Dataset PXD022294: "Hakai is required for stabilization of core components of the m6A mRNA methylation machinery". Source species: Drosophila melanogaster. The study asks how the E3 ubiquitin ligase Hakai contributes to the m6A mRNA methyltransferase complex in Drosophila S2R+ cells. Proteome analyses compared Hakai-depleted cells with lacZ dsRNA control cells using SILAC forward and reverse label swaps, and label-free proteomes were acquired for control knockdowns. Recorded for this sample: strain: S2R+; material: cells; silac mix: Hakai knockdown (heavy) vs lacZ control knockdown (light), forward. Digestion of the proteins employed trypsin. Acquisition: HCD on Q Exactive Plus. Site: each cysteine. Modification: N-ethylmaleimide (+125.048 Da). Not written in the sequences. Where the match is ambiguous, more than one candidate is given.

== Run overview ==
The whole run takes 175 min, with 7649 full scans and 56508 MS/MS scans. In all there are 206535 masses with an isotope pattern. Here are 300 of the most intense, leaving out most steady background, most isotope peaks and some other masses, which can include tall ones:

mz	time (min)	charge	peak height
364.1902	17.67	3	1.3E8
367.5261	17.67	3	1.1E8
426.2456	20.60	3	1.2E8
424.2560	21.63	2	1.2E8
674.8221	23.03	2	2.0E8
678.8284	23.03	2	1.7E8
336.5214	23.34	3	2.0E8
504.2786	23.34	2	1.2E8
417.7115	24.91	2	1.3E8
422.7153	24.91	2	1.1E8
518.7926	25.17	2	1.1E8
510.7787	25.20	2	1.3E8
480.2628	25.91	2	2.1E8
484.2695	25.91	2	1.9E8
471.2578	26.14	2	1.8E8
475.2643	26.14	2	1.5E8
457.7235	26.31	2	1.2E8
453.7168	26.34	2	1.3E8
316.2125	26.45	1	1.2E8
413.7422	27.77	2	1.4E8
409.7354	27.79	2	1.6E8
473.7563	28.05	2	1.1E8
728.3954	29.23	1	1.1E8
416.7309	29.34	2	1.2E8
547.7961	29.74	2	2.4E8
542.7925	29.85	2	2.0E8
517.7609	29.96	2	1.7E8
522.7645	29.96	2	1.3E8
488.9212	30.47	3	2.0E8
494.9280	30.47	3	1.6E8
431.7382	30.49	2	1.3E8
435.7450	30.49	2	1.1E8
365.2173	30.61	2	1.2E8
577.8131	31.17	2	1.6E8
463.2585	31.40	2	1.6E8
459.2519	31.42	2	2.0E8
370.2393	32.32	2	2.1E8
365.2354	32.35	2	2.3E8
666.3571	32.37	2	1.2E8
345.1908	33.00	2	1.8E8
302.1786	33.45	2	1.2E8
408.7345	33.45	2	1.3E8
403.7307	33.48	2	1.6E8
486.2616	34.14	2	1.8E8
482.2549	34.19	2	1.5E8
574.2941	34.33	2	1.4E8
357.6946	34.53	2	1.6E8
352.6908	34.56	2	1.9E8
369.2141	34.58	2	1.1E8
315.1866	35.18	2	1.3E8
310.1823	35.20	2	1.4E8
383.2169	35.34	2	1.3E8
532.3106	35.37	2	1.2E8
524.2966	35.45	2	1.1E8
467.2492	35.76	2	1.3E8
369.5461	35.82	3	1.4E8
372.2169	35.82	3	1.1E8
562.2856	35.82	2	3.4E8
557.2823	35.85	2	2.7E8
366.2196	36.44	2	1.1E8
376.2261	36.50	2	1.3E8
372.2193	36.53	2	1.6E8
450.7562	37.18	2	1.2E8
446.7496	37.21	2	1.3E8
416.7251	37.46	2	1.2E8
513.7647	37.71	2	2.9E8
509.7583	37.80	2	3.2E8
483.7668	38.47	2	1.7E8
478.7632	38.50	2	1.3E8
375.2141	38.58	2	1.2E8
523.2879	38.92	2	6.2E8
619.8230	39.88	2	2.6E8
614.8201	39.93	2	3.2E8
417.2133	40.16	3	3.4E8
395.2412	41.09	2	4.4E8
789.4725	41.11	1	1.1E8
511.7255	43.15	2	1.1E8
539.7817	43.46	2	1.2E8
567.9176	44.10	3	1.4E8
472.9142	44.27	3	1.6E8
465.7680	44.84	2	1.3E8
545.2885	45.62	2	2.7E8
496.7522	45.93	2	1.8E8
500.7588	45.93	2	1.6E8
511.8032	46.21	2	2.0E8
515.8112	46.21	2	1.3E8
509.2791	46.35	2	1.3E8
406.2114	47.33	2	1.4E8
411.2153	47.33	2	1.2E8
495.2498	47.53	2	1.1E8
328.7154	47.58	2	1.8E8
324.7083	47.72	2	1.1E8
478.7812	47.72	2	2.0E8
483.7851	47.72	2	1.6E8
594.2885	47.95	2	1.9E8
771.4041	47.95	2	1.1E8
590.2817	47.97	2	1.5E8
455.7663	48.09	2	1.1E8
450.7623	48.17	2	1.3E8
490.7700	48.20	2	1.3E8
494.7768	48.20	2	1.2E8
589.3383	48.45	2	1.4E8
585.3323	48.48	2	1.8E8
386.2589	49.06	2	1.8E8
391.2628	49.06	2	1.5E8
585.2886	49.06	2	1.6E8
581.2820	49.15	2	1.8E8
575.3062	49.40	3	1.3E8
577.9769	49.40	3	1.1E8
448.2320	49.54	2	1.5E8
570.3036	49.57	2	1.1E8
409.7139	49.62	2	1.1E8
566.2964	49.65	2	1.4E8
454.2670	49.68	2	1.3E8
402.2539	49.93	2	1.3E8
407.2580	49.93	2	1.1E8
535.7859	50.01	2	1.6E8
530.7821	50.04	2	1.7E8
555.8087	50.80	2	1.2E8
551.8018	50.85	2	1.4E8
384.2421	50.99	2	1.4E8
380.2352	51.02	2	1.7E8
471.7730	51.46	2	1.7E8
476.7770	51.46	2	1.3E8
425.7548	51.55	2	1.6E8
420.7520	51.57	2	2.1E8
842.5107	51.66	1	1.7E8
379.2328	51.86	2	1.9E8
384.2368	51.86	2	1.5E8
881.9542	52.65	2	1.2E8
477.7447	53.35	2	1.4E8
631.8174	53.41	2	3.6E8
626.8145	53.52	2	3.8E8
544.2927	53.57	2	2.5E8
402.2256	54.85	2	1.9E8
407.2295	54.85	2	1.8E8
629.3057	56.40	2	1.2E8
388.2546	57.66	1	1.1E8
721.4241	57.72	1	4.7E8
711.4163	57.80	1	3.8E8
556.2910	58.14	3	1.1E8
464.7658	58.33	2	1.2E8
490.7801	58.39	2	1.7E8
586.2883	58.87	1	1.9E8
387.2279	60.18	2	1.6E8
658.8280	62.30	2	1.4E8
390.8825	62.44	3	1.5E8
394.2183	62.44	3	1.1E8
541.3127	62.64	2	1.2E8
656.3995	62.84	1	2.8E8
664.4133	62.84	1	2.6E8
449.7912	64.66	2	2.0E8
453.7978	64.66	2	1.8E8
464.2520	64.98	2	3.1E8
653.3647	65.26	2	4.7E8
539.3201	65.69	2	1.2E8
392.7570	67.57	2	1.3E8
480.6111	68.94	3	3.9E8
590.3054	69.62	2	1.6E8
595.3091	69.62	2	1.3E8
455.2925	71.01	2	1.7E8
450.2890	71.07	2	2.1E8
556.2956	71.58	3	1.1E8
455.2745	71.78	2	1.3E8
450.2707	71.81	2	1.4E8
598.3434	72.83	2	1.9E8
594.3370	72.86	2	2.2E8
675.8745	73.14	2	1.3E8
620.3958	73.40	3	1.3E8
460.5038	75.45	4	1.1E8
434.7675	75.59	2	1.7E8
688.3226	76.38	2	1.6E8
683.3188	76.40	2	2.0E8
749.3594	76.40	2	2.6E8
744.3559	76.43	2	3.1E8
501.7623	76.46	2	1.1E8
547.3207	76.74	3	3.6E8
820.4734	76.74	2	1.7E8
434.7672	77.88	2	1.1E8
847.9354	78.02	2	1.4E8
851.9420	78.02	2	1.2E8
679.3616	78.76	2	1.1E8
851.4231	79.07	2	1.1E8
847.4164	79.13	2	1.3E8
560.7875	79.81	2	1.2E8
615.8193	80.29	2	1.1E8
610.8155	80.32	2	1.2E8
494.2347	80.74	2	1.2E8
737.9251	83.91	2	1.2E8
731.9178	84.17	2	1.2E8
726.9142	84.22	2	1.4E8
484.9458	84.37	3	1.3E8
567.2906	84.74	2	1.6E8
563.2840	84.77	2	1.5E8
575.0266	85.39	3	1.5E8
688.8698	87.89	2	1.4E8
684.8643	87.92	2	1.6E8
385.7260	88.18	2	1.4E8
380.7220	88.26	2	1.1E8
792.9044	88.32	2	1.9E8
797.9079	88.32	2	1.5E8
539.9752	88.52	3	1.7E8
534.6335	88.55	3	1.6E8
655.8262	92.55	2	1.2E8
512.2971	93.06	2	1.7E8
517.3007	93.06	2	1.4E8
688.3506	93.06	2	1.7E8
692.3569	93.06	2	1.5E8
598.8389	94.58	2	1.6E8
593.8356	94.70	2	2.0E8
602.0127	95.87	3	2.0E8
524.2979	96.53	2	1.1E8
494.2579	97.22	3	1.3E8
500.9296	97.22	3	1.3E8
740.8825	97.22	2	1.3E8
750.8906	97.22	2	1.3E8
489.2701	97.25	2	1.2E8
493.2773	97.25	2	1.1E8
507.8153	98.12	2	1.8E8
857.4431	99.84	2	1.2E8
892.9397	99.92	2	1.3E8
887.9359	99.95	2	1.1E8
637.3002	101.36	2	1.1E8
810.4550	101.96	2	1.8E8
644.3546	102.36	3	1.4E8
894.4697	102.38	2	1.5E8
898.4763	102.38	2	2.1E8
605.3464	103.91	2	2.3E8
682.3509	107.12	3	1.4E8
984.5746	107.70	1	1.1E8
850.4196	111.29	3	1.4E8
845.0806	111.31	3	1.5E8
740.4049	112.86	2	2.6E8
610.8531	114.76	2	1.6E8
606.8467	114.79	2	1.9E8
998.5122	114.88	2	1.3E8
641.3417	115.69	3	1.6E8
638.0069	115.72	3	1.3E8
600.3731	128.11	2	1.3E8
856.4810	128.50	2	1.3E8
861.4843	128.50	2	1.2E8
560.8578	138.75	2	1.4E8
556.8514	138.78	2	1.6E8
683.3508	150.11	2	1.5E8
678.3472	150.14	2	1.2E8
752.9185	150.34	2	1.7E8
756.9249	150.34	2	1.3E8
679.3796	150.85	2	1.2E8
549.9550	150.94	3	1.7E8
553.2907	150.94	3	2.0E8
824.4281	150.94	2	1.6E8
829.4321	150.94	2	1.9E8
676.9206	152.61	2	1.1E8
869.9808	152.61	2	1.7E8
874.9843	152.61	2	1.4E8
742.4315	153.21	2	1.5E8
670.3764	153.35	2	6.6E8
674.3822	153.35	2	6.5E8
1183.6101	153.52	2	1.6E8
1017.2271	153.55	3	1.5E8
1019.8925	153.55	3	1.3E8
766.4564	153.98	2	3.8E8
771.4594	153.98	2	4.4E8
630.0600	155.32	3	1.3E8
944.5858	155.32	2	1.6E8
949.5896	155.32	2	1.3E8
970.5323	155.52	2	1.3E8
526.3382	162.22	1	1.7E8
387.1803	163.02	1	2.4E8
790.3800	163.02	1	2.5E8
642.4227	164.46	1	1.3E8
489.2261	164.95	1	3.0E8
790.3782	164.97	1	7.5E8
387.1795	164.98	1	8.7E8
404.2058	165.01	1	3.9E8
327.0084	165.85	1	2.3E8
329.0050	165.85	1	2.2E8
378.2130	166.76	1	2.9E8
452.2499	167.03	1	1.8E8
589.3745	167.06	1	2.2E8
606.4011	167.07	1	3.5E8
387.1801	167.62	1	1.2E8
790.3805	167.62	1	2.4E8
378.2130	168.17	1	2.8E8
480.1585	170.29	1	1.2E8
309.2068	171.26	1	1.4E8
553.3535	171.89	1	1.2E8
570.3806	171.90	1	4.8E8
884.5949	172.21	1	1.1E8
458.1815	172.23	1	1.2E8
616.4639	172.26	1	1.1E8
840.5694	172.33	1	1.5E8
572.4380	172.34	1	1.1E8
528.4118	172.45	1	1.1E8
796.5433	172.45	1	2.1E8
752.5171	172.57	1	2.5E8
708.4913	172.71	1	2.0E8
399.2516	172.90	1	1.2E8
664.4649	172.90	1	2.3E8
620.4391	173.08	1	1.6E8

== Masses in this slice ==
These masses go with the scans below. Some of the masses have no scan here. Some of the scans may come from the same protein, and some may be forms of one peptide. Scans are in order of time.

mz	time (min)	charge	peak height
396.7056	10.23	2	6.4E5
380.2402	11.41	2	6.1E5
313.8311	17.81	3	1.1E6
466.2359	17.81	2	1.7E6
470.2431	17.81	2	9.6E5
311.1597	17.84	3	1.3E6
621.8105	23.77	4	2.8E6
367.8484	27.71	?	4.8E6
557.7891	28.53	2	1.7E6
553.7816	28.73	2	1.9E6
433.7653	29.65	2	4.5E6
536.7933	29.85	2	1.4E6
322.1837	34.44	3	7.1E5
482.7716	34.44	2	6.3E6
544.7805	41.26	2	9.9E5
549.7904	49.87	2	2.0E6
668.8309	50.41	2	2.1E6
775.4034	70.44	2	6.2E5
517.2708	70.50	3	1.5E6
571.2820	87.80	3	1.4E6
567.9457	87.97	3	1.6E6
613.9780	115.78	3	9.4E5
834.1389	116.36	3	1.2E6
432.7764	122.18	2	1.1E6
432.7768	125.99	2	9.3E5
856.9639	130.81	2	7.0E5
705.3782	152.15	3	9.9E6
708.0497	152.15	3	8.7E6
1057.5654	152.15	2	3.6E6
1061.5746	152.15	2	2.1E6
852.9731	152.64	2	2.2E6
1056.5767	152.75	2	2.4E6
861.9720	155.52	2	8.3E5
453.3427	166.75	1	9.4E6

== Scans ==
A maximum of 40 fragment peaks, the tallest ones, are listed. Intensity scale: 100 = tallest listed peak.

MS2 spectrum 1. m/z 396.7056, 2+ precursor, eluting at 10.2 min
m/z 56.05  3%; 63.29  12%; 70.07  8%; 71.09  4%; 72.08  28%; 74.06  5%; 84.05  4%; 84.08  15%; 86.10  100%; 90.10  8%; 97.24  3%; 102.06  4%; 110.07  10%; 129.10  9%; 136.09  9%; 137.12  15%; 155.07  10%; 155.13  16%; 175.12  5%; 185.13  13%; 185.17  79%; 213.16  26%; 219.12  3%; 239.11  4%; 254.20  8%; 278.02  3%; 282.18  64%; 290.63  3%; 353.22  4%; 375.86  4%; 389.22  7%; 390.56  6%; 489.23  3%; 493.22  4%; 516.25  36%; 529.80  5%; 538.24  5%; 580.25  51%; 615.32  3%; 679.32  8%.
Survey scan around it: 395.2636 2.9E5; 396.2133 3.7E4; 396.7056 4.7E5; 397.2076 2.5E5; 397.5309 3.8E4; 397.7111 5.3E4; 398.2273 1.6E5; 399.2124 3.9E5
ID: IVSGNM(ox)R
Confidence: 95%
Could also be: -
Fragment ions: {"y1": 175.12, "y4": 493.22, "y5": 580.25, "y5^2": 290.63, "y6": 679.32, "b2": 213.16, "y5-CH4SO": 516.25, "y6-CH4SO": 615.32, "b3-H2O": 282.18, "a2": 185.17, "Imm-V": 72.08, "Imm-L/I": 86.10}

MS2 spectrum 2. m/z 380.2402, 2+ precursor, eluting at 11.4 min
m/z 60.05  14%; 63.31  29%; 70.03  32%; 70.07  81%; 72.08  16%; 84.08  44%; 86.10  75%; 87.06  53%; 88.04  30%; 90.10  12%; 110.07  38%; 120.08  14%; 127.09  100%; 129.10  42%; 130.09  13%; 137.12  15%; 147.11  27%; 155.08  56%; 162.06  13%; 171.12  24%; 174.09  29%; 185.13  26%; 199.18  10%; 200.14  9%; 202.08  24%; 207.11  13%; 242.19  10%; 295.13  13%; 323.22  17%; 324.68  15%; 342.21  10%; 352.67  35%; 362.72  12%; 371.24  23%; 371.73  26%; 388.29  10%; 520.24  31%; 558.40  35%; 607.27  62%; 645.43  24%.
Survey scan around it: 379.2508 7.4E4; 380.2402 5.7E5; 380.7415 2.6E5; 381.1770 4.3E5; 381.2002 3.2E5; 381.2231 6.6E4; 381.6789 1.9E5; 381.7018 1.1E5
ID: NSGLLKK
Confidence: 98%
Could also be: -
Fragment ions: {"y1": 147.11, "y3": 388.29, "y5": 558.40, "y6": 645.43, "y6^2": 323.22, "b2": 202.08, "y1-H2O": 129.10, "y1-NH3": 130.09, "a1": 87.06, "a2": 174.09, "p-H2O^2": 371.24, "p-NH3^2": 371.73, "Imm-S": 60.05, "Imm-K-NH3": 84.08, "Imm-L/I": 86.10}

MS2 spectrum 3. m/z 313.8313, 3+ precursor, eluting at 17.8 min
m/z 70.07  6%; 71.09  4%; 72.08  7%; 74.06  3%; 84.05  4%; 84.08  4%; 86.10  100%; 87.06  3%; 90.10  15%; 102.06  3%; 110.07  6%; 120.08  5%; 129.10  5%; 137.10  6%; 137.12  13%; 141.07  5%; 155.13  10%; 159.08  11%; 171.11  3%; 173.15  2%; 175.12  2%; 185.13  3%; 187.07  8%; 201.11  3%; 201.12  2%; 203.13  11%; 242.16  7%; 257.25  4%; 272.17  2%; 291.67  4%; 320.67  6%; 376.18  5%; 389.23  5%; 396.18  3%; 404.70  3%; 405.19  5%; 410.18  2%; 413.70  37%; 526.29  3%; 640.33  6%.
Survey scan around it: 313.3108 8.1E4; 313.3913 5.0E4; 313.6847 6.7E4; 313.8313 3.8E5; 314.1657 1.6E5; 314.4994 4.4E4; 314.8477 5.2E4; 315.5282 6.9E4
ID: LGENHFSK(+8)
Confidence: 99%
Could also be: -
Fragment ions: {"y1": 155.13, "y2": 242.16, "y3": 389.23, "y4": 526.29, "y5": 640.33, "y5^2": 320.67, "y7^2": 413.70, "b2": 171.11, "y1-H2O": 137.12, "y6-H2O^2": 376.18, "y7-H2O^2": 404.70, "y7-NH3^2": 405.19, "int GE-CO": 159.08, "int GE": 187.07, "Imm-E-H2O": 84.05, "Imm-L/I": 86.10, "Imm-N": 87.06, "Imm-E": 102.06, "Imm-H": 110.07, "Imm-F": 120.08}

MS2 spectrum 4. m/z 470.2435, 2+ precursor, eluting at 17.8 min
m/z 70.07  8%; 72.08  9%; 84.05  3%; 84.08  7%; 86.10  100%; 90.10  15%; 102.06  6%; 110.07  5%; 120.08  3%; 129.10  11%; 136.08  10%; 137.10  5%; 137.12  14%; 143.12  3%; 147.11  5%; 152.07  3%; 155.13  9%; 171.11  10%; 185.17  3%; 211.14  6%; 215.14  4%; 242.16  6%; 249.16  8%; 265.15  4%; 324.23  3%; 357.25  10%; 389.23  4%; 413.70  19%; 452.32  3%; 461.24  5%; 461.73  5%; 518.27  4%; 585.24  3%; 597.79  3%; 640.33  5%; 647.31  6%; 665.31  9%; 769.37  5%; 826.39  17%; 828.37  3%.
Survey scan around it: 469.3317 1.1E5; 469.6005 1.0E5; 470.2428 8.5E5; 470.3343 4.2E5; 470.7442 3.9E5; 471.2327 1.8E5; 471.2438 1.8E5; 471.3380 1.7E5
Same neutral mass as scan 3, at another charge and at about the same time. The peaks in common include that scan's b2, y1, y2, y3, y5 and y7^2.
ID: LGENHFSK(+8)
Confidence: 99%
Could also be: -
Fragment ions: {"y1": 155.13, "y2": 242.16, "y3": 389.23, "y5": 640.33, "y6": 769.37, "y7": 826.39, "y7^2": 413.70, "b2": 171.11, "y1-H2O": 137.12, "a2": 143.12, "p-H2O^2": 461.24, "p-NH3^2": 461.73, "Imm-E-H2O": 84.05, "Imm-L/I": 86.10, "Imm-E": 102.06, "Imm-H": 110.07, "Imm-F": 120.08}

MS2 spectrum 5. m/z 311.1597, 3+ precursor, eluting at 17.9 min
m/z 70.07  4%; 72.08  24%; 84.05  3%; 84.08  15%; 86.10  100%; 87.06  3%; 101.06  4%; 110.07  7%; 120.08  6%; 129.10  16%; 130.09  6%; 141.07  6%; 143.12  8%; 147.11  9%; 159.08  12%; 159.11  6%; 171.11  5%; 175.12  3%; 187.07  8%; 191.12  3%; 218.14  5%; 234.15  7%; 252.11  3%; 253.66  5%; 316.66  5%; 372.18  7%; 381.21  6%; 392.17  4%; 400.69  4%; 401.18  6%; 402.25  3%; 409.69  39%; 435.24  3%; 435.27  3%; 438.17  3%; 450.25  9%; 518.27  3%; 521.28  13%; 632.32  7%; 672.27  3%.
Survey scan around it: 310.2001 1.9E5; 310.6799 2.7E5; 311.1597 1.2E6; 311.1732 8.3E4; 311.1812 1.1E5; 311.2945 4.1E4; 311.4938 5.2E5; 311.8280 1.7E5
Against scan 3, this peptide measures about 8.01 Da lighter. Recurring here: that scan's b2. Moved by the same mass: that scan's y1 to 147.11, y2 to 234.15, y3 to 381.21, y4 to 518.27, y5 to 632.32.
ID: LGENHFSK
Confidence: 99%
Could also be: -
Fragment ions: {"y1": 147.11, "y2": 234.15, "y3": 381.21, "y4": 518.27, "y5": 632.32, "y5^2": 316.66, "y7^2": 409.69, "b2": 171.11, "y1-H2O": 129.10, "y1-NH3": 130.09, "y6-H2O^2": 372.18, "y7-H2O^2": 400.69, "y7-NH3^2": 401.18, "a2": 143.12, "int GE-CO": 159.08, "int GE": 187.07, "int NH": 252.11, "int GENH": 438.17, "Imm-E-H2O": 84.05, "Imm-K-NH3": 84.08, "Imm-L/I": 86.10, "Imm-N": 87.06, "Imm-H": 110.07, "Imm-F": 120.08}

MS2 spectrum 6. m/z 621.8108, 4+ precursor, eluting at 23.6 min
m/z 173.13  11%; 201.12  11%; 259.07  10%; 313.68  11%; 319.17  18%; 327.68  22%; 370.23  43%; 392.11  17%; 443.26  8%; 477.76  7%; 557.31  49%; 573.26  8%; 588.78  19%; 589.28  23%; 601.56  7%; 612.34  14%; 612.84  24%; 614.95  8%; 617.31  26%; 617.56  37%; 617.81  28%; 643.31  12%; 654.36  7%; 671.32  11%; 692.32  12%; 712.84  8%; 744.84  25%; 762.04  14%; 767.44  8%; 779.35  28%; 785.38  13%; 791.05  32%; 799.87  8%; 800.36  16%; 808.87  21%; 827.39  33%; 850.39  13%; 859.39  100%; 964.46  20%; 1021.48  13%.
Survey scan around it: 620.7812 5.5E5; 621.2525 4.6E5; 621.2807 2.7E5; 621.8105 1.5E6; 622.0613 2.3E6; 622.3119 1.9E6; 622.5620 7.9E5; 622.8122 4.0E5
ID: not identified

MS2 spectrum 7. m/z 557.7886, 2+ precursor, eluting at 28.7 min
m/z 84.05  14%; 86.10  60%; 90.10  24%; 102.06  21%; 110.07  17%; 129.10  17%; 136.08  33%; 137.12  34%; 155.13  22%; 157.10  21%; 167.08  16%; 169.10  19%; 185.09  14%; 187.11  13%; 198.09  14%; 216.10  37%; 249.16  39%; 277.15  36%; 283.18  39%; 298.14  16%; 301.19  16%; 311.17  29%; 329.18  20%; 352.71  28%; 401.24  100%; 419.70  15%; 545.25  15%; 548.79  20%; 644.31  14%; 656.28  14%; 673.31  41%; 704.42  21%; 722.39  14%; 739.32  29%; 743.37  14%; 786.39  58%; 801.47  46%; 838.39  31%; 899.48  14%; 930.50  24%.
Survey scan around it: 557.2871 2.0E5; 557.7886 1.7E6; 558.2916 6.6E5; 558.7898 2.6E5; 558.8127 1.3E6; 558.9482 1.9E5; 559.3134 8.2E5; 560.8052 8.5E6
ID: GGTLIQM(ox)ENK(+8)
Confidence: 99%
Could also be: -
Fragment ions: {"y1": 155.13, "y4": 545.25, "y5": 673.31, "y6": 786.39, "y7": 899.48, "b3": 216.10, "b4": 329.18, "y1-H2O": 137.12, "y5-NH3": 656.28, "y6-CH4SO": 722.39, "b3-H2O": 198.09, "b4-H2O": 311.17, "a4": 301.19, "p-H2O^2": 548.79, "Imm-E-H2O": 84.05, "Imm-L/I": 86.10, "Imm-E": 102.06}

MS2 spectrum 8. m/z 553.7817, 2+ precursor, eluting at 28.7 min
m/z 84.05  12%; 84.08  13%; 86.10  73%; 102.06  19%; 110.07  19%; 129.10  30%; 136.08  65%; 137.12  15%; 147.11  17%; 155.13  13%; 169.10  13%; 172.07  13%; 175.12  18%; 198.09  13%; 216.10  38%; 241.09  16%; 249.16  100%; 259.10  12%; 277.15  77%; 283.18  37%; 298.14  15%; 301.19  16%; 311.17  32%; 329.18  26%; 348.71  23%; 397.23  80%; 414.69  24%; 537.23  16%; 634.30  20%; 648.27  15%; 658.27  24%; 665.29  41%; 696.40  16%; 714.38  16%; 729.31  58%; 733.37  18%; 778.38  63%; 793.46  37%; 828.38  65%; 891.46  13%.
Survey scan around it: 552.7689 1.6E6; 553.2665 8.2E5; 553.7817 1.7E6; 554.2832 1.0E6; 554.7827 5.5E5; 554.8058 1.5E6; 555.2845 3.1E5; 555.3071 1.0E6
Relative to scan 7, this peptide measures about 8.01 Da lighter. Recurring here: scan 7's b3 and b4. Shifted by that mass: that scan's y1 to 147.11, y4 to 537.23, y5 to 665.29, y6 to 778.38, y7 to 891.46.
ID: GGTLIQM(ox)ENK
Confidence: 99%
Could also be: -
Fragment ions: {"y1": 147.11, "y4": 537.23, "y5": 665.29, "y6": 778.38, "y7": 891.46, "b3": 216.10, "b4": 329.18, "y1-H2O": 129.10, "y5-NH3": 648.27, "y6-CH4SO": 714.38, "b3-H2O": 198.09, "b4-H2O": 311.17, "a4": 301.19, "Imm-E-H2O": 84.05, "Imm-K-NH3": 84.08, "Imm-L/I": 86.10, "Imm-E": 102.06}

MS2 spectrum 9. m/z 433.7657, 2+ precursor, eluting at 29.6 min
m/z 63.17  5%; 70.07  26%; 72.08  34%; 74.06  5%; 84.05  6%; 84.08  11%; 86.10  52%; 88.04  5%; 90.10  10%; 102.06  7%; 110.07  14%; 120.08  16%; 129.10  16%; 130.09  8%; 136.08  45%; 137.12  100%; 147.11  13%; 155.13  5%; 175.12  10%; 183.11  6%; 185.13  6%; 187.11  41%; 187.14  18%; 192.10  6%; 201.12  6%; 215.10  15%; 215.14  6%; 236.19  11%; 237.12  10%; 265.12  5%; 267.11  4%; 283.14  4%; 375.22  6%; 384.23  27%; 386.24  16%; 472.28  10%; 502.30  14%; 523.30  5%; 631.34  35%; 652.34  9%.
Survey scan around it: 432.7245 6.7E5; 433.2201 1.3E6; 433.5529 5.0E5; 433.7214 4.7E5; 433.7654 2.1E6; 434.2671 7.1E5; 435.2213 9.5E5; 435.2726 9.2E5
ID: VK(+8)EFLGR(+10)
Confidence: 99%
Could also be: -
Fragment ions: {"y1": 185.13, "y4": 502.30, "y5": 631.34, "y6^2": 384.23, "b2": 236.19, "Imm-V": 72.08, "Imm-E-H2O": 84.05, "Imm-L/I": 86.10, "Imm-E": 102.06, "Imm-F": 120.08}

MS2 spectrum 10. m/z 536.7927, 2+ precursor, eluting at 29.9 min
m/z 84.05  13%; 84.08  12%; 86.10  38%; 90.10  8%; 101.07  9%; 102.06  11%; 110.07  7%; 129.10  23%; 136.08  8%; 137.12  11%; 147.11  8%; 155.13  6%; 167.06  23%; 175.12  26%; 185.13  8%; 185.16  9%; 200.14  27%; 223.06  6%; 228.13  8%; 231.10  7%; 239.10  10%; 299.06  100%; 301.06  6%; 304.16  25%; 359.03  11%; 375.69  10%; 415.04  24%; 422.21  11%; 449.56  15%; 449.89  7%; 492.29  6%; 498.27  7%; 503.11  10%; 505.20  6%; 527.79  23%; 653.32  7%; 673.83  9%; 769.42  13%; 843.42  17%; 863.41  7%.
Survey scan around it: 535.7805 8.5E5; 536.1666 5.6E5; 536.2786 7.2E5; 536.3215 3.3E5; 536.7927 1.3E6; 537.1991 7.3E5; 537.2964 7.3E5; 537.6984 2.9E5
ID: no peptide assigned

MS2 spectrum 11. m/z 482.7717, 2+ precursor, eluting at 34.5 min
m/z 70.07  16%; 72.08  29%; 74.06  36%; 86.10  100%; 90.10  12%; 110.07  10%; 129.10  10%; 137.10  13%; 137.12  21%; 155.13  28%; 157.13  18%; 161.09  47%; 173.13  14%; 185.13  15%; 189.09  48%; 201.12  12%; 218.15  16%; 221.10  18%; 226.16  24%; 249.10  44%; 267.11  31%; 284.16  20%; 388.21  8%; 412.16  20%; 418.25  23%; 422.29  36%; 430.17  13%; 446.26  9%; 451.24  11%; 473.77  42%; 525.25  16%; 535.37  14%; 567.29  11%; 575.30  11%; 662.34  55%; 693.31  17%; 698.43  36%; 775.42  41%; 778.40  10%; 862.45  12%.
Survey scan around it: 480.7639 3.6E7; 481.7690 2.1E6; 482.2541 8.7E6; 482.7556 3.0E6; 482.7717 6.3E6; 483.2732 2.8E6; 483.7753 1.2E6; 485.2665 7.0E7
ID: EHYLPVAK(+8)
Confidence: 99%
Could also be: -
Fragment ions: {"y1": 155.13, "y2": 226.16, "y4": 422.29, "y5": 535.37, "y6": 698.43, "y7^2": 418.25, "b2": 267.11, "b3": 430.17, "y1-H2O": 137.12, "b2-H2O": 249.10, "b3-H2O": 412.16, "b4-H2O": 525.25, "p-H2O^2": 473.77, "Imm-P": 70.07, "Imm-V": 72.08, "Imm-L/I": 86.10, "Imm-H": 110.07}

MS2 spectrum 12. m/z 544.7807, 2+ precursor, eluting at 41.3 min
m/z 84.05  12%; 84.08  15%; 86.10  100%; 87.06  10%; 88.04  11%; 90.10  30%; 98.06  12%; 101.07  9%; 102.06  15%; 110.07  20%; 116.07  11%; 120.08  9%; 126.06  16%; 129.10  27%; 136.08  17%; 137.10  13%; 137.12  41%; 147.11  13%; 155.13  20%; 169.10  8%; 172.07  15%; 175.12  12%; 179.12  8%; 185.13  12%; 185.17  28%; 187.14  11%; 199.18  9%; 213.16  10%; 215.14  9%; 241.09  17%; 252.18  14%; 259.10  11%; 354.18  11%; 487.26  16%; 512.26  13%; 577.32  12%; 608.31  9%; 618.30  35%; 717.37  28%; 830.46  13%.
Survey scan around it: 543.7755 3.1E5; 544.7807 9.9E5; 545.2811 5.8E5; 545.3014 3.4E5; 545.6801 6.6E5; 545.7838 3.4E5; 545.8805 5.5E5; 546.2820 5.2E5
ID: NGSLVMSPQR
Confidence: 99%
Could also be: -
Fragment ions: {"y1": 175.12, "y4": 487.26, "y5": 618.30, "y6": 717.37, "y7": 830.46, "b2": 172.07, "b3": 259.10, "b3-H2O": 241.09, "b4-H2O": 354.18, "a1": 87.06, "Imm-Q-NH3": 84.05, "Imm-L/I": 86.10, "Imm-Q": 101.07}

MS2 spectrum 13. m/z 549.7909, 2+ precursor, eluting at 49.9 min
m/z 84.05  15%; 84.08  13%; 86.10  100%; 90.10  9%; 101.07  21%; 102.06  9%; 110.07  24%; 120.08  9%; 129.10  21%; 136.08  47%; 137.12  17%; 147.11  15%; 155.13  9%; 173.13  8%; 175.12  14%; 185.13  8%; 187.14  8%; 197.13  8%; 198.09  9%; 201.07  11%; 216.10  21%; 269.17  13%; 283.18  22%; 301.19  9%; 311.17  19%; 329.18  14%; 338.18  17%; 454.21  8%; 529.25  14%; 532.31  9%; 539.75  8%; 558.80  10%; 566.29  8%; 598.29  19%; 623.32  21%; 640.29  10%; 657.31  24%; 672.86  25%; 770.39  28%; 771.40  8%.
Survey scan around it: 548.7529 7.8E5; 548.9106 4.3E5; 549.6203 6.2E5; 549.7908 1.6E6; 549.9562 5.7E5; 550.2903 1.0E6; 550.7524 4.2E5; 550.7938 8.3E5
Relative to scan 7, this peptide measures about 16.00 Da lighter. Shared peaks include scan 7's b3, b4 and y1. Shifted by that mass: scan 7's y4 to 529.25, y5 to 657.31, y6 to 770.39.
ID: GGTLIQMENK(+8)
Confidence: 99%
Could also be: -
Fragment ions: {"y1": 155.13, "y2": 269.17, "y4": 529.25, "y5": 657.31, "y6": 770.39, "b3": 216.10, "b4": 329.18, "y1-H2O": 137.12, "y5-NH3": 640.29, "b3-H2O": 198.09, "b4-H2O": 311.17, "a4": 301.19, "Imm-E-H2O": 84.05, "Imm-L/I": 86.10, "Imm-Q": 101.07, "Imm-E": 102.06}

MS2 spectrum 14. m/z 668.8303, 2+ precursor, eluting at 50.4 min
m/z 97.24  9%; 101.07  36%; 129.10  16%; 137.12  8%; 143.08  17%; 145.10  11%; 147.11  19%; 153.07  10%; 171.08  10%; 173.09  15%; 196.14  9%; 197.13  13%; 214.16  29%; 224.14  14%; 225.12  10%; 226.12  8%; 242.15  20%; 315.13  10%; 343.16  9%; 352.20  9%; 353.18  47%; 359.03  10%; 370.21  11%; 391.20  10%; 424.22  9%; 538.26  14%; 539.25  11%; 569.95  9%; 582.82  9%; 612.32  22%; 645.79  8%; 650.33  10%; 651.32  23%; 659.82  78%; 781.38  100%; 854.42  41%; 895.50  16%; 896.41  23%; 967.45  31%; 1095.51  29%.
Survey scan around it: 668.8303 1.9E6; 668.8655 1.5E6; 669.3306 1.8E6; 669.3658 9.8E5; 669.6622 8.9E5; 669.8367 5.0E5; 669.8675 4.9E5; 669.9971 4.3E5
ID: QLQADPSSYATR
Confidence: 90%
Could also be: -
Fragment ions: {"y7": 781.38, "y7^2": 391.20, "y8": 896.41, "y9": 967.45, "y10": 1095.51, "b2": 242.15, "b3": 370.21, "b2-H2O": 224.14, "b2-NH3": 225.12, "b3-H2O": 352.20, "b3-NH3": 353.18, "b4-NH3": 424.22, "b5-H2O": 538.26, "b5-NH3": 539.25, "a1": 101.07, "a2": 214.16, "p-H2O^2": 659.82, "int AT-CO": 145.10, "int AT": 173.09, "int QAD": 315.13}

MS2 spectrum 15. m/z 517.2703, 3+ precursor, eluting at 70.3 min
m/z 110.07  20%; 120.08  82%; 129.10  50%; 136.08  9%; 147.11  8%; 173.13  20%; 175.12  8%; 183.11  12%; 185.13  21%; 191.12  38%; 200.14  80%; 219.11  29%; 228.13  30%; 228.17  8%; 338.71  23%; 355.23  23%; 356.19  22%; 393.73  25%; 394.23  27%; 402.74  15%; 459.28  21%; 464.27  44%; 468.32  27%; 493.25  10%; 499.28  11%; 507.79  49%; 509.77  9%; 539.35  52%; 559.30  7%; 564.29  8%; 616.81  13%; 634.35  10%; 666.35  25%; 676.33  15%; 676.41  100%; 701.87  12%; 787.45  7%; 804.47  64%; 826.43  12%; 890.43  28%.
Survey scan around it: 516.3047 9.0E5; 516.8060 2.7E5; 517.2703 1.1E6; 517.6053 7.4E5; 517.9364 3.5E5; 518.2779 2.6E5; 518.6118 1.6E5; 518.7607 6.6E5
ID: FAVDVKPEEIQM(ox)K
Confidence: 99%
Could also be: -
Fragment ions: {"y1": 147.11, "y7": 890.43, "y8^2": 509.77, "y9^2": 559.30, "y10^2": 616.81, "y11^2": 666.35, "y12^2": 701.87, "b2": 219.11, "y1-H2O": 129.10, "y7-CH4SO": 826.43, "y11-CH4SO^2": 634.35, "a2": 191.12, "Imm-F": 120.08}

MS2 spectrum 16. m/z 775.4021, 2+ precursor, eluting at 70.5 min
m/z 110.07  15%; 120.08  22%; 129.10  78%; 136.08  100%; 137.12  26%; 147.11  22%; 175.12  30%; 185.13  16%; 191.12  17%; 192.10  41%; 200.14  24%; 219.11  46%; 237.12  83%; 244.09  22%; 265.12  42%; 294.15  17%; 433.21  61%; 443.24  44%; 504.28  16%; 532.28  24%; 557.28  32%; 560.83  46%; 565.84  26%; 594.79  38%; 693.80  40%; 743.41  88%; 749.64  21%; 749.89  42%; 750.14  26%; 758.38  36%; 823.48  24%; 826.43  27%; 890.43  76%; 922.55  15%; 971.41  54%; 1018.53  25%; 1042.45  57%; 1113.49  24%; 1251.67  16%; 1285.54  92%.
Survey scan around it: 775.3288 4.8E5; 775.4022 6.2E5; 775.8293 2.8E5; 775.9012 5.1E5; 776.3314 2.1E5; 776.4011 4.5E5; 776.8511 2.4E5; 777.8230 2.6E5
Same neutral mass as scan 15, in a different charge state and at about the same time. The peaks in common include scan 15's b2, y1 and y7.
ID: FAVDVKPEEIQM(ox)K
Confidence: 99%
Could also be: -
Fragment ions: {"y1": 147.11, "y2": 294.15, "y7": 890.43, "y8": 1018.53, "b2": 219.11, "b4": 433.21, "b5": 532.28, "y1-H2O": 129.10, "y7-CH4SO": 826.43, "a2": 191.12, "a5": 504.28, "Imm-F": 120.08}

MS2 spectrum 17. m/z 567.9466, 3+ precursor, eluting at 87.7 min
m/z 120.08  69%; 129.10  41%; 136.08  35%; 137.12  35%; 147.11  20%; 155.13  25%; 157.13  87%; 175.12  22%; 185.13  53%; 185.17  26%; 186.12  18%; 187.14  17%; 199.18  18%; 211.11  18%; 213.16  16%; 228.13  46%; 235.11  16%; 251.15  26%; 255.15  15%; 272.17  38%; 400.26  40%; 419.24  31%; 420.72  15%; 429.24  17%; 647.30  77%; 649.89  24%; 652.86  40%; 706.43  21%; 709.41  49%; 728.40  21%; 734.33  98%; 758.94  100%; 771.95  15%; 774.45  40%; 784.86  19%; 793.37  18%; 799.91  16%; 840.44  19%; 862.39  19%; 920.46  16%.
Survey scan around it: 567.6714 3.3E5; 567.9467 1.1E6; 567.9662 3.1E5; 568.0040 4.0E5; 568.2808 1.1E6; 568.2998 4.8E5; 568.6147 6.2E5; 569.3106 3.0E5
ID: VQIHTFNQSCFPR
Confidence: 99%
Could also be: -
Fragment ions: {"y1": 175.12, "y2": 272.17, "y3": 419.24, "y4": 647.30, "y5": 734.33, "y6": 862.39, "b2": 228.13, "b7": 840.44, "b7^2": 420.72, "y2-NH3": 255.15, "y12-NH3^2": 793.37, "b2-NH3": 211.11, "Imm-F": 120.08}

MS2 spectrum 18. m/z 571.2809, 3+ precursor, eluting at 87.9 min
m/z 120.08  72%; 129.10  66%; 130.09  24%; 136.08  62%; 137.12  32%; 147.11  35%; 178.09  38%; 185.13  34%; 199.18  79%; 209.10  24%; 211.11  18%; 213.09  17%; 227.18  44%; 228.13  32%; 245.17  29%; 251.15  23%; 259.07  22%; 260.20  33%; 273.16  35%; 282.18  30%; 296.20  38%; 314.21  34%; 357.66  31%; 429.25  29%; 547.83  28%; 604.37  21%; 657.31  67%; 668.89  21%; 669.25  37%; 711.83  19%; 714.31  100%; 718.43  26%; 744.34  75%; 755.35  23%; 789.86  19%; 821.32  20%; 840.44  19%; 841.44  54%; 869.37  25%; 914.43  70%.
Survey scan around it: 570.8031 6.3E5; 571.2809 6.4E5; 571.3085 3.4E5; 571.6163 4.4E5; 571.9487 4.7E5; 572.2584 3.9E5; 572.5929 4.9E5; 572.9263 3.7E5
Relative to scan 17, this peptide measures about 10.00 Da heavier. Shared peaks include that scan's b2 and b7. Shifted by that mass: that scan's y1 to 185.13, y2 to 282.18, y3 to 429.25, y4 to 657.31, y5 to 744.34.
ID: VQIHTFNQSCFPR(+10)
Confidence: 99%
Could also be: -
Fragment ions: {"y1": 185.13, "y2": 282.18, "y3": 429.25, "y4": 657.31, "y5": 744.34, "b2": 228.13, "b7": 840.44, "b2-NH3": 211.11, "b12-H2O^2": 755.35, "Imm-F": 120.08}

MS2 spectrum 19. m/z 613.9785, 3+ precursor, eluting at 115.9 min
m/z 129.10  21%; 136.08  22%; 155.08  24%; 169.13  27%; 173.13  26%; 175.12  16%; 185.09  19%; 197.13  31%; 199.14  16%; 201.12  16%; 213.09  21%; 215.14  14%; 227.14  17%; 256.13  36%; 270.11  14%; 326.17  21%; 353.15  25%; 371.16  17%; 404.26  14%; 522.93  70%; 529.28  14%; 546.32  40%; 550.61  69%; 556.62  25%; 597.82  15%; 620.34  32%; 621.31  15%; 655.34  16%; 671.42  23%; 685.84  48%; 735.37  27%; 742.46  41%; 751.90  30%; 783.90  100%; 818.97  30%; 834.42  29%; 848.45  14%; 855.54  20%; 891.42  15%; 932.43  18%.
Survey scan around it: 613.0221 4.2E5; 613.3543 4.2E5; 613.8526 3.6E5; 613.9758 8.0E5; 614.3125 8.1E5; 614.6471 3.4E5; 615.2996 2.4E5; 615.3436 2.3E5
ID: ATTPVEFVM(ox)EVTDKTR
Confidence: 99%
Could also be: -
Fragment ions: {"y1": 175.12, "y3": 404.26, "y5": 620.34, "y7": 848.45, "y11^2": 685.84, "y12^2": 735.37, "y13^2": 783.90, "y13^3": 522.93, "y14^2": 834.42, "y14^3": 556.62, "y13-CH4SO^2": 751.90, "b2-H2O": 155.08, "b3-H2O": 256.13, "int PVE": 326.17}

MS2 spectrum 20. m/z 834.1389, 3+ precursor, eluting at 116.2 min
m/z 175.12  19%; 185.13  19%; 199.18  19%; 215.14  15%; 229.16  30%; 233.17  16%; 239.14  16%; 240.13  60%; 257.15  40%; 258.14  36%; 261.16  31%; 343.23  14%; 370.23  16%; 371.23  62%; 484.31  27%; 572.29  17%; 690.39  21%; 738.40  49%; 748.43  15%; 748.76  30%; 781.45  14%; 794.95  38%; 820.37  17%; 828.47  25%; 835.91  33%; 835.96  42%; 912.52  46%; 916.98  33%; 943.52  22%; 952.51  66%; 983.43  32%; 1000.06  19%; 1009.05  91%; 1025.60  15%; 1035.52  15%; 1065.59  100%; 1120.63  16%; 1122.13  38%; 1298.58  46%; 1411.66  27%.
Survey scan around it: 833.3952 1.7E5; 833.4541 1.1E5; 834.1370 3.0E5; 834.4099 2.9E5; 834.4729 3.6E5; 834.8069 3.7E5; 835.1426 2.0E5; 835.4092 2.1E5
ID: GTVIIIANHGDRIDIPAGAILENK
Confidence: 90%
Could also be: -
Fragment ions: {"y2": 261.16, "y9": 912.52, "y10": 1025.60, "y17^2": 916.98, "y18^2": 952.51, "y19^2": 1009.05, "y20^2": 1065.59, "y21^2": 1122.13, "y21^3": 748.43, "y22^3": 781.45, "b3": 258.14, "b4": 371.23, "b5": 484.31, "b14^2": 738.40, "b15^2": 794.95, "b22^2": 1120.63, "b3-H2O": 240.13, "a4": 343.23, "p-NH3^3": 828.47, "int IA": 185.13, "y21^3 isotope": 748.76}

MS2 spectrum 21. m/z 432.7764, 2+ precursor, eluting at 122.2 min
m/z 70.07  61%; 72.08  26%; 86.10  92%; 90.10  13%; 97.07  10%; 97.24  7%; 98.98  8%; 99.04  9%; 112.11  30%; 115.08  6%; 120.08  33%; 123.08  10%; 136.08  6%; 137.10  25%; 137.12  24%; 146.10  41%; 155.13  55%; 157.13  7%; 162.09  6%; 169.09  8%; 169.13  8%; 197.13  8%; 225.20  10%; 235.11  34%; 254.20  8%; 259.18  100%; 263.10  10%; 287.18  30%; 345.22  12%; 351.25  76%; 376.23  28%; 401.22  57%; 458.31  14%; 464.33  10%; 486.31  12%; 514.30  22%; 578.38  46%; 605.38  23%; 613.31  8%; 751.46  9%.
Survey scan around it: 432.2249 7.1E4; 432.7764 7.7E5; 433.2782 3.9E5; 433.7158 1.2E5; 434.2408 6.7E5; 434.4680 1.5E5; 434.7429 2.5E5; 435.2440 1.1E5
ID: SR(+10)FLPVK(+8)
Confidence: 95%
Could also be: -
Fragment ions: {"y1": 155.13, "y2": 254.20, "y3": 351.25, "y4": 464.33, "b3": 401.22, "b4": 514.30, "y1-H2O": 137.12, "a4": 486.31, "int PV-CO": 169.13, "int PV": 197.13, "Imm-P": 70.07, "Imm-V": 72.08, "Imm-L/I": 86.10, "Imm-F": 120.08}

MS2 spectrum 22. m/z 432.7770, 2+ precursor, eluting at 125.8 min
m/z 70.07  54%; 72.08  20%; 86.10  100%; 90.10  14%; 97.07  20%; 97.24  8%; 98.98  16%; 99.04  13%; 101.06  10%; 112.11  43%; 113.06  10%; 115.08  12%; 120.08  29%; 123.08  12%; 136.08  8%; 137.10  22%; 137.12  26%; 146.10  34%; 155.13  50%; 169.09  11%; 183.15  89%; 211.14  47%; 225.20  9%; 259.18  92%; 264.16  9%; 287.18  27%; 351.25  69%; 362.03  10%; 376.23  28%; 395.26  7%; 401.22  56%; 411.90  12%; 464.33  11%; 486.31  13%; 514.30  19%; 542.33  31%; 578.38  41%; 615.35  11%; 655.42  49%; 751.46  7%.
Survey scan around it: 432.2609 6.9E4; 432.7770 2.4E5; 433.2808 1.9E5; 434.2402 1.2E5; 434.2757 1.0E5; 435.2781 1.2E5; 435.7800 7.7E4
Same precursor as scan 21, but 4 min later. Shared peaks include that scan's b3, b4, y1, y3 and y4.
ID: SR(+10)FLPVK(+8)
Confidence: 90%
Could also be: -
Fragment ions: {"y1": 155.13, "y3": 351.25, "y4": 464.33, "b3": 401.22, "b4": 514.30, "y1-H2O": 137.12, "a4": 486.31, "Imm-P": 70.07, "Imm-V": 72.08, "Imm-L/I": 86.10, "Imm-F": 120.08}

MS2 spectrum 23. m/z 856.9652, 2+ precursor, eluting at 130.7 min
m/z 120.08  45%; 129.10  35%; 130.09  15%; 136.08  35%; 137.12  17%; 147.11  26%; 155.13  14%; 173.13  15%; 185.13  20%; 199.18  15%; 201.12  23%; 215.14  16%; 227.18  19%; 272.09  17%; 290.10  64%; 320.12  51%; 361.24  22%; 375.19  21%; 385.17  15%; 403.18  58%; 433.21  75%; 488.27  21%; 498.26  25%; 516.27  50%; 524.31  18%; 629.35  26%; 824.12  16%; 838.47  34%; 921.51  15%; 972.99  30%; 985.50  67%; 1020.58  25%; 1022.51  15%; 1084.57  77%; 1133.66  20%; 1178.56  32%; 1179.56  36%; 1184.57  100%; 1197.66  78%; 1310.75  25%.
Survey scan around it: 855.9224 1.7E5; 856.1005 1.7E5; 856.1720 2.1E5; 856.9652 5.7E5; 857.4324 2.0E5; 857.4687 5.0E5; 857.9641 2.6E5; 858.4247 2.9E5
ID: SSDLLLVM(ox)SNLYTLK
Confidence: 99%
Could also be: -
Fragment ions: {"y1": 147.11, "y3": 361.24, "y4": 524.31, "y7": 838.47, "y8": 985.50, "y9": 1084.57, "y10": 1197.66, "y11": 1310.75, "b3": 290.10, "b4": 403.18, "b5": 516.27, "b6": 629.35, "y1-H2O": 129.10, "y1-NH3": 130.09, "y8-CH4SO": 921.51, "y9-CH4SO": 1020.58, "y10-CH4SO": 1133.66, "b3-H2O": 272.09, "b4-H2O": 385.17, "b5-H2O": 498.26, "a4": 375.19, "a5": 488.27, "int LL-CO": 199.18, "int TL": 215.14, "int LL": 227.18, "Imm-Y": 136.08}

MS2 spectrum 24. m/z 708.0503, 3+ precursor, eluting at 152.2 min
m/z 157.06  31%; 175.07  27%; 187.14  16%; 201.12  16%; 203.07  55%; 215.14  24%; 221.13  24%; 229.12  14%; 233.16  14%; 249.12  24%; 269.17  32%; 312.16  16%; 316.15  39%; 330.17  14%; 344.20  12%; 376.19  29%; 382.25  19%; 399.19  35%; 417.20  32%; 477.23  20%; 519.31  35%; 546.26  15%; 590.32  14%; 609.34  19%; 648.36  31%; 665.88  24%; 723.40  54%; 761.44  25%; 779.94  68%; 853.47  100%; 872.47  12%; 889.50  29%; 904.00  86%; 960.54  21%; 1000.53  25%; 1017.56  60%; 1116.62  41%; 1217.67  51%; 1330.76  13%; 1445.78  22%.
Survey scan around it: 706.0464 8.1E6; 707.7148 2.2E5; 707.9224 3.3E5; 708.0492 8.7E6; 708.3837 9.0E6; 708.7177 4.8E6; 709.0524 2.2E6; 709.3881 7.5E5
ID: SDLTFLDLTVQQIEHLNK(+8)
Confidence: 99%
Could also be: -
Fragment ions: {"y2": 269.17, "y3": 382.25, "y4": 519.31, "y5": 648.36, "y6": 761.44, "y7": 889.50, "y8": 1017.56, "y9": 1116.62, "y10": 1217.67, "y10^2": 609.34, "y11": 1330.76, "y11^2": 665.88, "y12": 1445.78, "y12^2": 723.40, "y13^2": 779.94, "y14^2": 853.47, "y15^2": 904.00, "y16^2": 960.54, "b2": 203.07, "b3": 316.15, "b4": 417.20, "y7-NH3": 872.47, "y8-NH3": 1000.53, "b4-H2O": 399.19, "b5-H2O": 546.26, "a2": 175.07, "int LT-CO": 187.14, "int TV": 201.12, "int LT": 215.14, "int TF-CO": 221.13, "int DL": 229.12, "int TF": 249.12, "int DLT-H2O": 312.16, "int DLT": 330.17, "int FLD": 376.19, "int DLTF": 477.23}

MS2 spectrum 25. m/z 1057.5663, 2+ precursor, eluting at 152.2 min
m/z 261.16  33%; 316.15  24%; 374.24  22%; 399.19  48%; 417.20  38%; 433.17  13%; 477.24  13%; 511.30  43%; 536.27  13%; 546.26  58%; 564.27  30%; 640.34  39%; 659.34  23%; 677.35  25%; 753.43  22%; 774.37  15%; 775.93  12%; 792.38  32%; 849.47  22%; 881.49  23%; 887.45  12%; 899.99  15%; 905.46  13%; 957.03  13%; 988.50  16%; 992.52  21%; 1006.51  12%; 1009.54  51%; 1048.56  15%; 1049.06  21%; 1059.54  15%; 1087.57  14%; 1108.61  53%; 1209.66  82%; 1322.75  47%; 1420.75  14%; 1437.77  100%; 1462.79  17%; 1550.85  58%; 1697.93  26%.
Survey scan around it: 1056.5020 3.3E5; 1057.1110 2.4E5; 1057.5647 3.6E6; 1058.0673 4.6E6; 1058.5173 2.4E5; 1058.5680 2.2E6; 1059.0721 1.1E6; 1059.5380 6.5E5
Against scan 24, this peptide measures about 8.01 Da lighter. The peaks in common include scan 24's b3 and b4. Moved by the same mass: that scan's y2 to 261.16, y3 to 374.24, y4 to 511.30, y5 to 640.34, y6 to 753.43.
ID: SDLTFLDLTVQQIEHLNK
Confidence: 99%
Could also be: -
Fragment ions: {"y2": 261.16, "y3": 374.24, "y4": 511.30, "y5": 640.34, "y6": 753.43, "y7": 881.49, "y8": 1009.54, "y9": 1108.61, "y10": 1209.66, "y11": 1322.75, "y12": 1437.77, "y13": 1550.85, "y13^2": 775.93, "y14": 1697.93, "y14^2": 849.47, "y15^2": 899.99, "b3": 316.15, "b4": 417.20, "b5": 564.27, "b6": 677.35, "b7": 792.38, "b8": 905.46, "b9": 1006.51, "y8-NH3": 992.52, "y12-NH3": 1420.75, "b4-H2O": 399.19, "b5-H2O": 546.26, "b6-H2O": 659.34, "b7-H2O": 774.37, "b8-H2O": 887.45, "b9-H2O": 988.50, "b10-H2O": 1087.57, "a5": 536.27, "p-H2O^2": 1048.56, "p-NH3^2": 1049.06, "int DLTF": 477.24}

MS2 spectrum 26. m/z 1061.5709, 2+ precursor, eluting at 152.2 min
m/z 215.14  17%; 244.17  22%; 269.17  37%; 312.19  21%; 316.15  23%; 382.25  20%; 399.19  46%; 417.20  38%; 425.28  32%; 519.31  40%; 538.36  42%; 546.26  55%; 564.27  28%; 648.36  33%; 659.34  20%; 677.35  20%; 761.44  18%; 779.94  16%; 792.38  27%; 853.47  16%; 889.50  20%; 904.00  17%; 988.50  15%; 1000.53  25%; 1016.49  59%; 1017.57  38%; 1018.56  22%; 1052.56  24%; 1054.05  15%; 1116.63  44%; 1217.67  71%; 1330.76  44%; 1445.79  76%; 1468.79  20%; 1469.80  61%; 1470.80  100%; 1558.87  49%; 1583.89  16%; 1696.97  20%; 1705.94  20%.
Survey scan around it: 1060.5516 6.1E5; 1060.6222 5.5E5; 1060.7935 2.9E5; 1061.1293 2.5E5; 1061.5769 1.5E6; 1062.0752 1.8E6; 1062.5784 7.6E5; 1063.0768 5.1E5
The same neutral mass as scan 24, in a different charge state and at about the same time. The peaks in common include scan 24's y7, y9, y10, y11, y12, y13^2, y14^2 and y15^2.
ID: SDLTFLDLTVQQIEHLNK(+8)
Confidence: 99%
Could also be: -
Fragment ions: {"y2": 269.17, "y3": 382.25, "y4": 519.31, "y5": 648.36, "y6": 761.44, "y7": 889.50, "y9": 1116.63, "y10": 1217.67, "y11": 1330.76, "y12": 1445.79, "y13": 1558.87, "y13^2": 779.94, "y14": 1705.94, "y14^2": 853.47, "y15^2": 904.00, "b3": 316.15, "b4": 417.20, "b5": 564.27, "b6": 677.35, "b7": 792.38, "y8-NH3": 1000.53, "b4-H2O": 399.19, "b5-H2O": 546.26, "b6-H2O": 659.34, "b9-H2O": 988.50, "p-H2O^2": 1052.56, "int LT": 215.14}

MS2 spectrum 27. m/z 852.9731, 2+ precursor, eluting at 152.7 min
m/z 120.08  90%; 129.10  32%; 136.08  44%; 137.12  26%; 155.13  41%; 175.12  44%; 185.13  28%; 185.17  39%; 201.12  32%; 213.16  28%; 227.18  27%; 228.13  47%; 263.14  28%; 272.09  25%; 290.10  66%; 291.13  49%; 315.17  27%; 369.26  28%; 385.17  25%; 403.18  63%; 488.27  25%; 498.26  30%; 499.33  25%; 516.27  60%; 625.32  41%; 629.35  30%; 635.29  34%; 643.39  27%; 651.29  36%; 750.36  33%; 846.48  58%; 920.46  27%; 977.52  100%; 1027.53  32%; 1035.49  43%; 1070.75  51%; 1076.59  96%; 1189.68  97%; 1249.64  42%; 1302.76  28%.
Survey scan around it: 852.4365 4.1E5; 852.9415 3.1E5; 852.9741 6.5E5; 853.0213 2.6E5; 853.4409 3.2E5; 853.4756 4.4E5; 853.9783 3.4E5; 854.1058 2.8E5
Compared with scan 23, this peptide measures about 7.98 Da lighter. The peaks in common include scan 23's b3, b4, b5 and b6. Shifted by that mass: that scan's y8 to 977.52, y9 to 1076.59, y10 to 1189.68, y11 to 1302.76.
ID: SSDLLLVMSNLYTLK(+8)
Confidence: 99%
Could also be: -
Fragment ions: {"y1": 155.13, "y3": 369.26, "y7": 846.48, "y8": 977.52, "y9": 1076.59, "y10": 1189.68, "y11": 1302.76, "b3": 290.10, "b4": 403.18, "b5": 516.27, "b6": 629.35, "y1-H2O": 137.12, "b3-H2O": 272.09, "b4-H2O": 385.17, "b5-H2O": 498.26, "a5": 488.27, "int LV-CO": 185.17, "int LV": 213.16, "int LL": 227.18, "int NL": 228.13, "int SNL": 315.17, "Imm-Y": 136.08}

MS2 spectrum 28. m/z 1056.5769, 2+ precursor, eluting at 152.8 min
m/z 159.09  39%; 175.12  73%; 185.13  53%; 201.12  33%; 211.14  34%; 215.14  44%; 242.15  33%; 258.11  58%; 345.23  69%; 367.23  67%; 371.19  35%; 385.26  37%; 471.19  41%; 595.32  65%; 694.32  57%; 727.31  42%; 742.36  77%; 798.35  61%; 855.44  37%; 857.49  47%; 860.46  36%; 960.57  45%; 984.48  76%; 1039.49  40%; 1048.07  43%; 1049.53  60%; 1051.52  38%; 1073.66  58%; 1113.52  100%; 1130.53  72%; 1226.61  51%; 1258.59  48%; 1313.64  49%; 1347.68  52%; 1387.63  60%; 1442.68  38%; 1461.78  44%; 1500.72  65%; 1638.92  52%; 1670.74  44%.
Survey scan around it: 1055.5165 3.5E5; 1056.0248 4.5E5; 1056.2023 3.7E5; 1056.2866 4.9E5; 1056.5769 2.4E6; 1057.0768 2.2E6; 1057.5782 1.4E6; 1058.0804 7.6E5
ID: CLEQQAQILSHVLQLQK(+8)
Confidence: 60%
Could also be: -
Fragment ions: {"y8": 960.57, "y9": 1073.66, "b3": 471.19, "b5": 727.31, "b6": 798.35, "b8": 1039.49}

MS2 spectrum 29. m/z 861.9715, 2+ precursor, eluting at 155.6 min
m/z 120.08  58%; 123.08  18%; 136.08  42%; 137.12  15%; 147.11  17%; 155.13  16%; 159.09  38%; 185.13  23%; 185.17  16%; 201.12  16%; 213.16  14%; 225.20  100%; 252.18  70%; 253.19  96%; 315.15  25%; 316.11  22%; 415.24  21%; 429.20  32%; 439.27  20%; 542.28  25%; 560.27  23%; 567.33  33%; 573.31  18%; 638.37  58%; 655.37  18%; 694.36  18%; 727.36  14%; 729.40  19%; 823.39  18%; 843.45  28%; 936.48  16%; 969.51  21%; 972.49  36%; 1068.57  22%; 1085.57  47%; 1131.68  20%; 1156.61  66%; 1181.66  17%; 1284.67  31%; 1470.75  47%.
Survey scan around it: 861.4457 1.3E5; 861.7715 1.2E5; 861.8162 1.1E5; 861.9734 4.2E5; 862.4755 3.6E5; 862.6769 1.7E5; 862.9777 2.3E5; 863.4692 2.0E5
ID: (+26)-SSDLLLVMSNLYTLK
Confidence: 85%
Could also be: -
Fragment ions: {"y1": 147.11, "y8": 969.51, "y9": 1068.57, "y10": 1181.66, "b3": 316.11, "b4": 429.20, "b5": 542.28, "b6": 655.37, "Imm-Y": 136.08}

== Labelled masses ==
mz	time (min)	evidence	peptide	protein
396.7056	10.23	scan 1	IVSGNM(ox)R	Ugp
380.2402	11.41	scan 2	NSGLLKK	Ugp
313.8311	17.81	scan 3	LGENHFSK(+8)	Ugp
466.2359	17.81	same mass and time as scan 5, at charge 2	LGENHFSK	Ugp
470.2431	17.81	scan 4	LGENHFSK(+8)	Ugp
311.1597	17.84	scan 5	LGENHFSK	Ugp
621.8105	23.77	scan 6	unknown	-
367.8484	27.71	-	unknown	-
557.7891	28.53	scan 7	GGTLIQM(ox)ENK(+8)	Ugp
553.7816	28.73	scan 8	GGTLIQM(ox)ENK	Ugp
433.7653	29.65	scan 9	VK(+8)EFLGR(+10)	Ugp
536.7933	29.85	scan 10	unknown	-
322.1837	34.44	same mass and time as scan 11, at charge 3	EHYLPVAK(+8)	Ugp
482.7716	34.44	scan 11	EHYLPVAK(+8)	Ugp
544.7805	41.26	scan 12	NGSLVMSPQR	Ugp
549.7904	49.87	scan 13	GGTLIQMENK(+8)	Ugp
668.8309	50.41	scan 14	QLQADPSSYATR	RE17389p (Q9VMM3)
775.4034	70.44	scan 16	FAVDVKPEEIQM(ox)K	RE17389p (Q9VMM3)
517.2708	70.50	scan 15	FAVDVKPEEIQM(ox)K	RE17389p (Q9VMM3)
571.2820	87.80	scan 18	VQIHTFNQSCFPR(+10)	Ugp
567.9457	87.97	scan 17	VQIHTFNQSCFPR	Ugp
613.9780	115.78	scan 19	ATTPVEFVM(ox)EVTDKTR	Ugp
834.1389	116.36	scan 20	GTVIIIANHGDRIDIPAGAILENK	Ugp
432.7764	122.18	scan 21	SR(+10)FLPVK(+8)	Ugp
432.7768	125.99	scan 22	SR(+10)FLPVK(+8)	Ugp
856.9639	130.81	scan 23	SSDLLLVM(ox)SNLYTLK	Ugp
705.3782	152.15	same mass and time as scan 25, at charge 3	SDLTFLDLTVQQIEHLNK	Ugp
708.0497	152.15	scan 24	SDLTFLDLTVQQIEHLNK(+8)	Ugp
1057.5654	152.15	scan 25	SDLTFLDLTVQQIEHLNK	Ugp
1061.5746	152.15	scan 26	SDLTFLDLTVQQIEHLNK(+8)	Ugp
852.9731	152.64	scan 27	SSDLLLVMSNLYTLK(+8)	Ugp
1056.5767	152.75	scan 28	CLEQQAQILSHVLQLQK(+8) (uncertain)	RE17389p (Q9VMM3), if the peptide is right
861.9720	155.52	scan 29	(+26)-SSDLLLVMSNLYTLK	Ugp
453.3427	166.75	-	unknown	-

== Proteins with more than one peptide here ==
- Scans 1, 2, 3, 4, 5, 7, 8, 9, 11, 12, 13, 17, 18, 19, 20, 21, 22, 23, 24, 25, 26, 27 and 29: 13 peptides of UTP--glucose-1-phosphate uridylyltransferase (Ugp, Q9VSW2). These scans cover residues 138-155, 187-199, 203-210, 235-241, 276-291, 296-305, 394-400, 402-426, 436-450 and 479-509 of its 513 residues.
- Scans 14, 15 and 16: 2 peptides of RE17389p (Dmel\CG7239, Q9VMM3). These scans cover residues 82-94 and 108-119 of its 459 residues. Scan 28 may belong here too.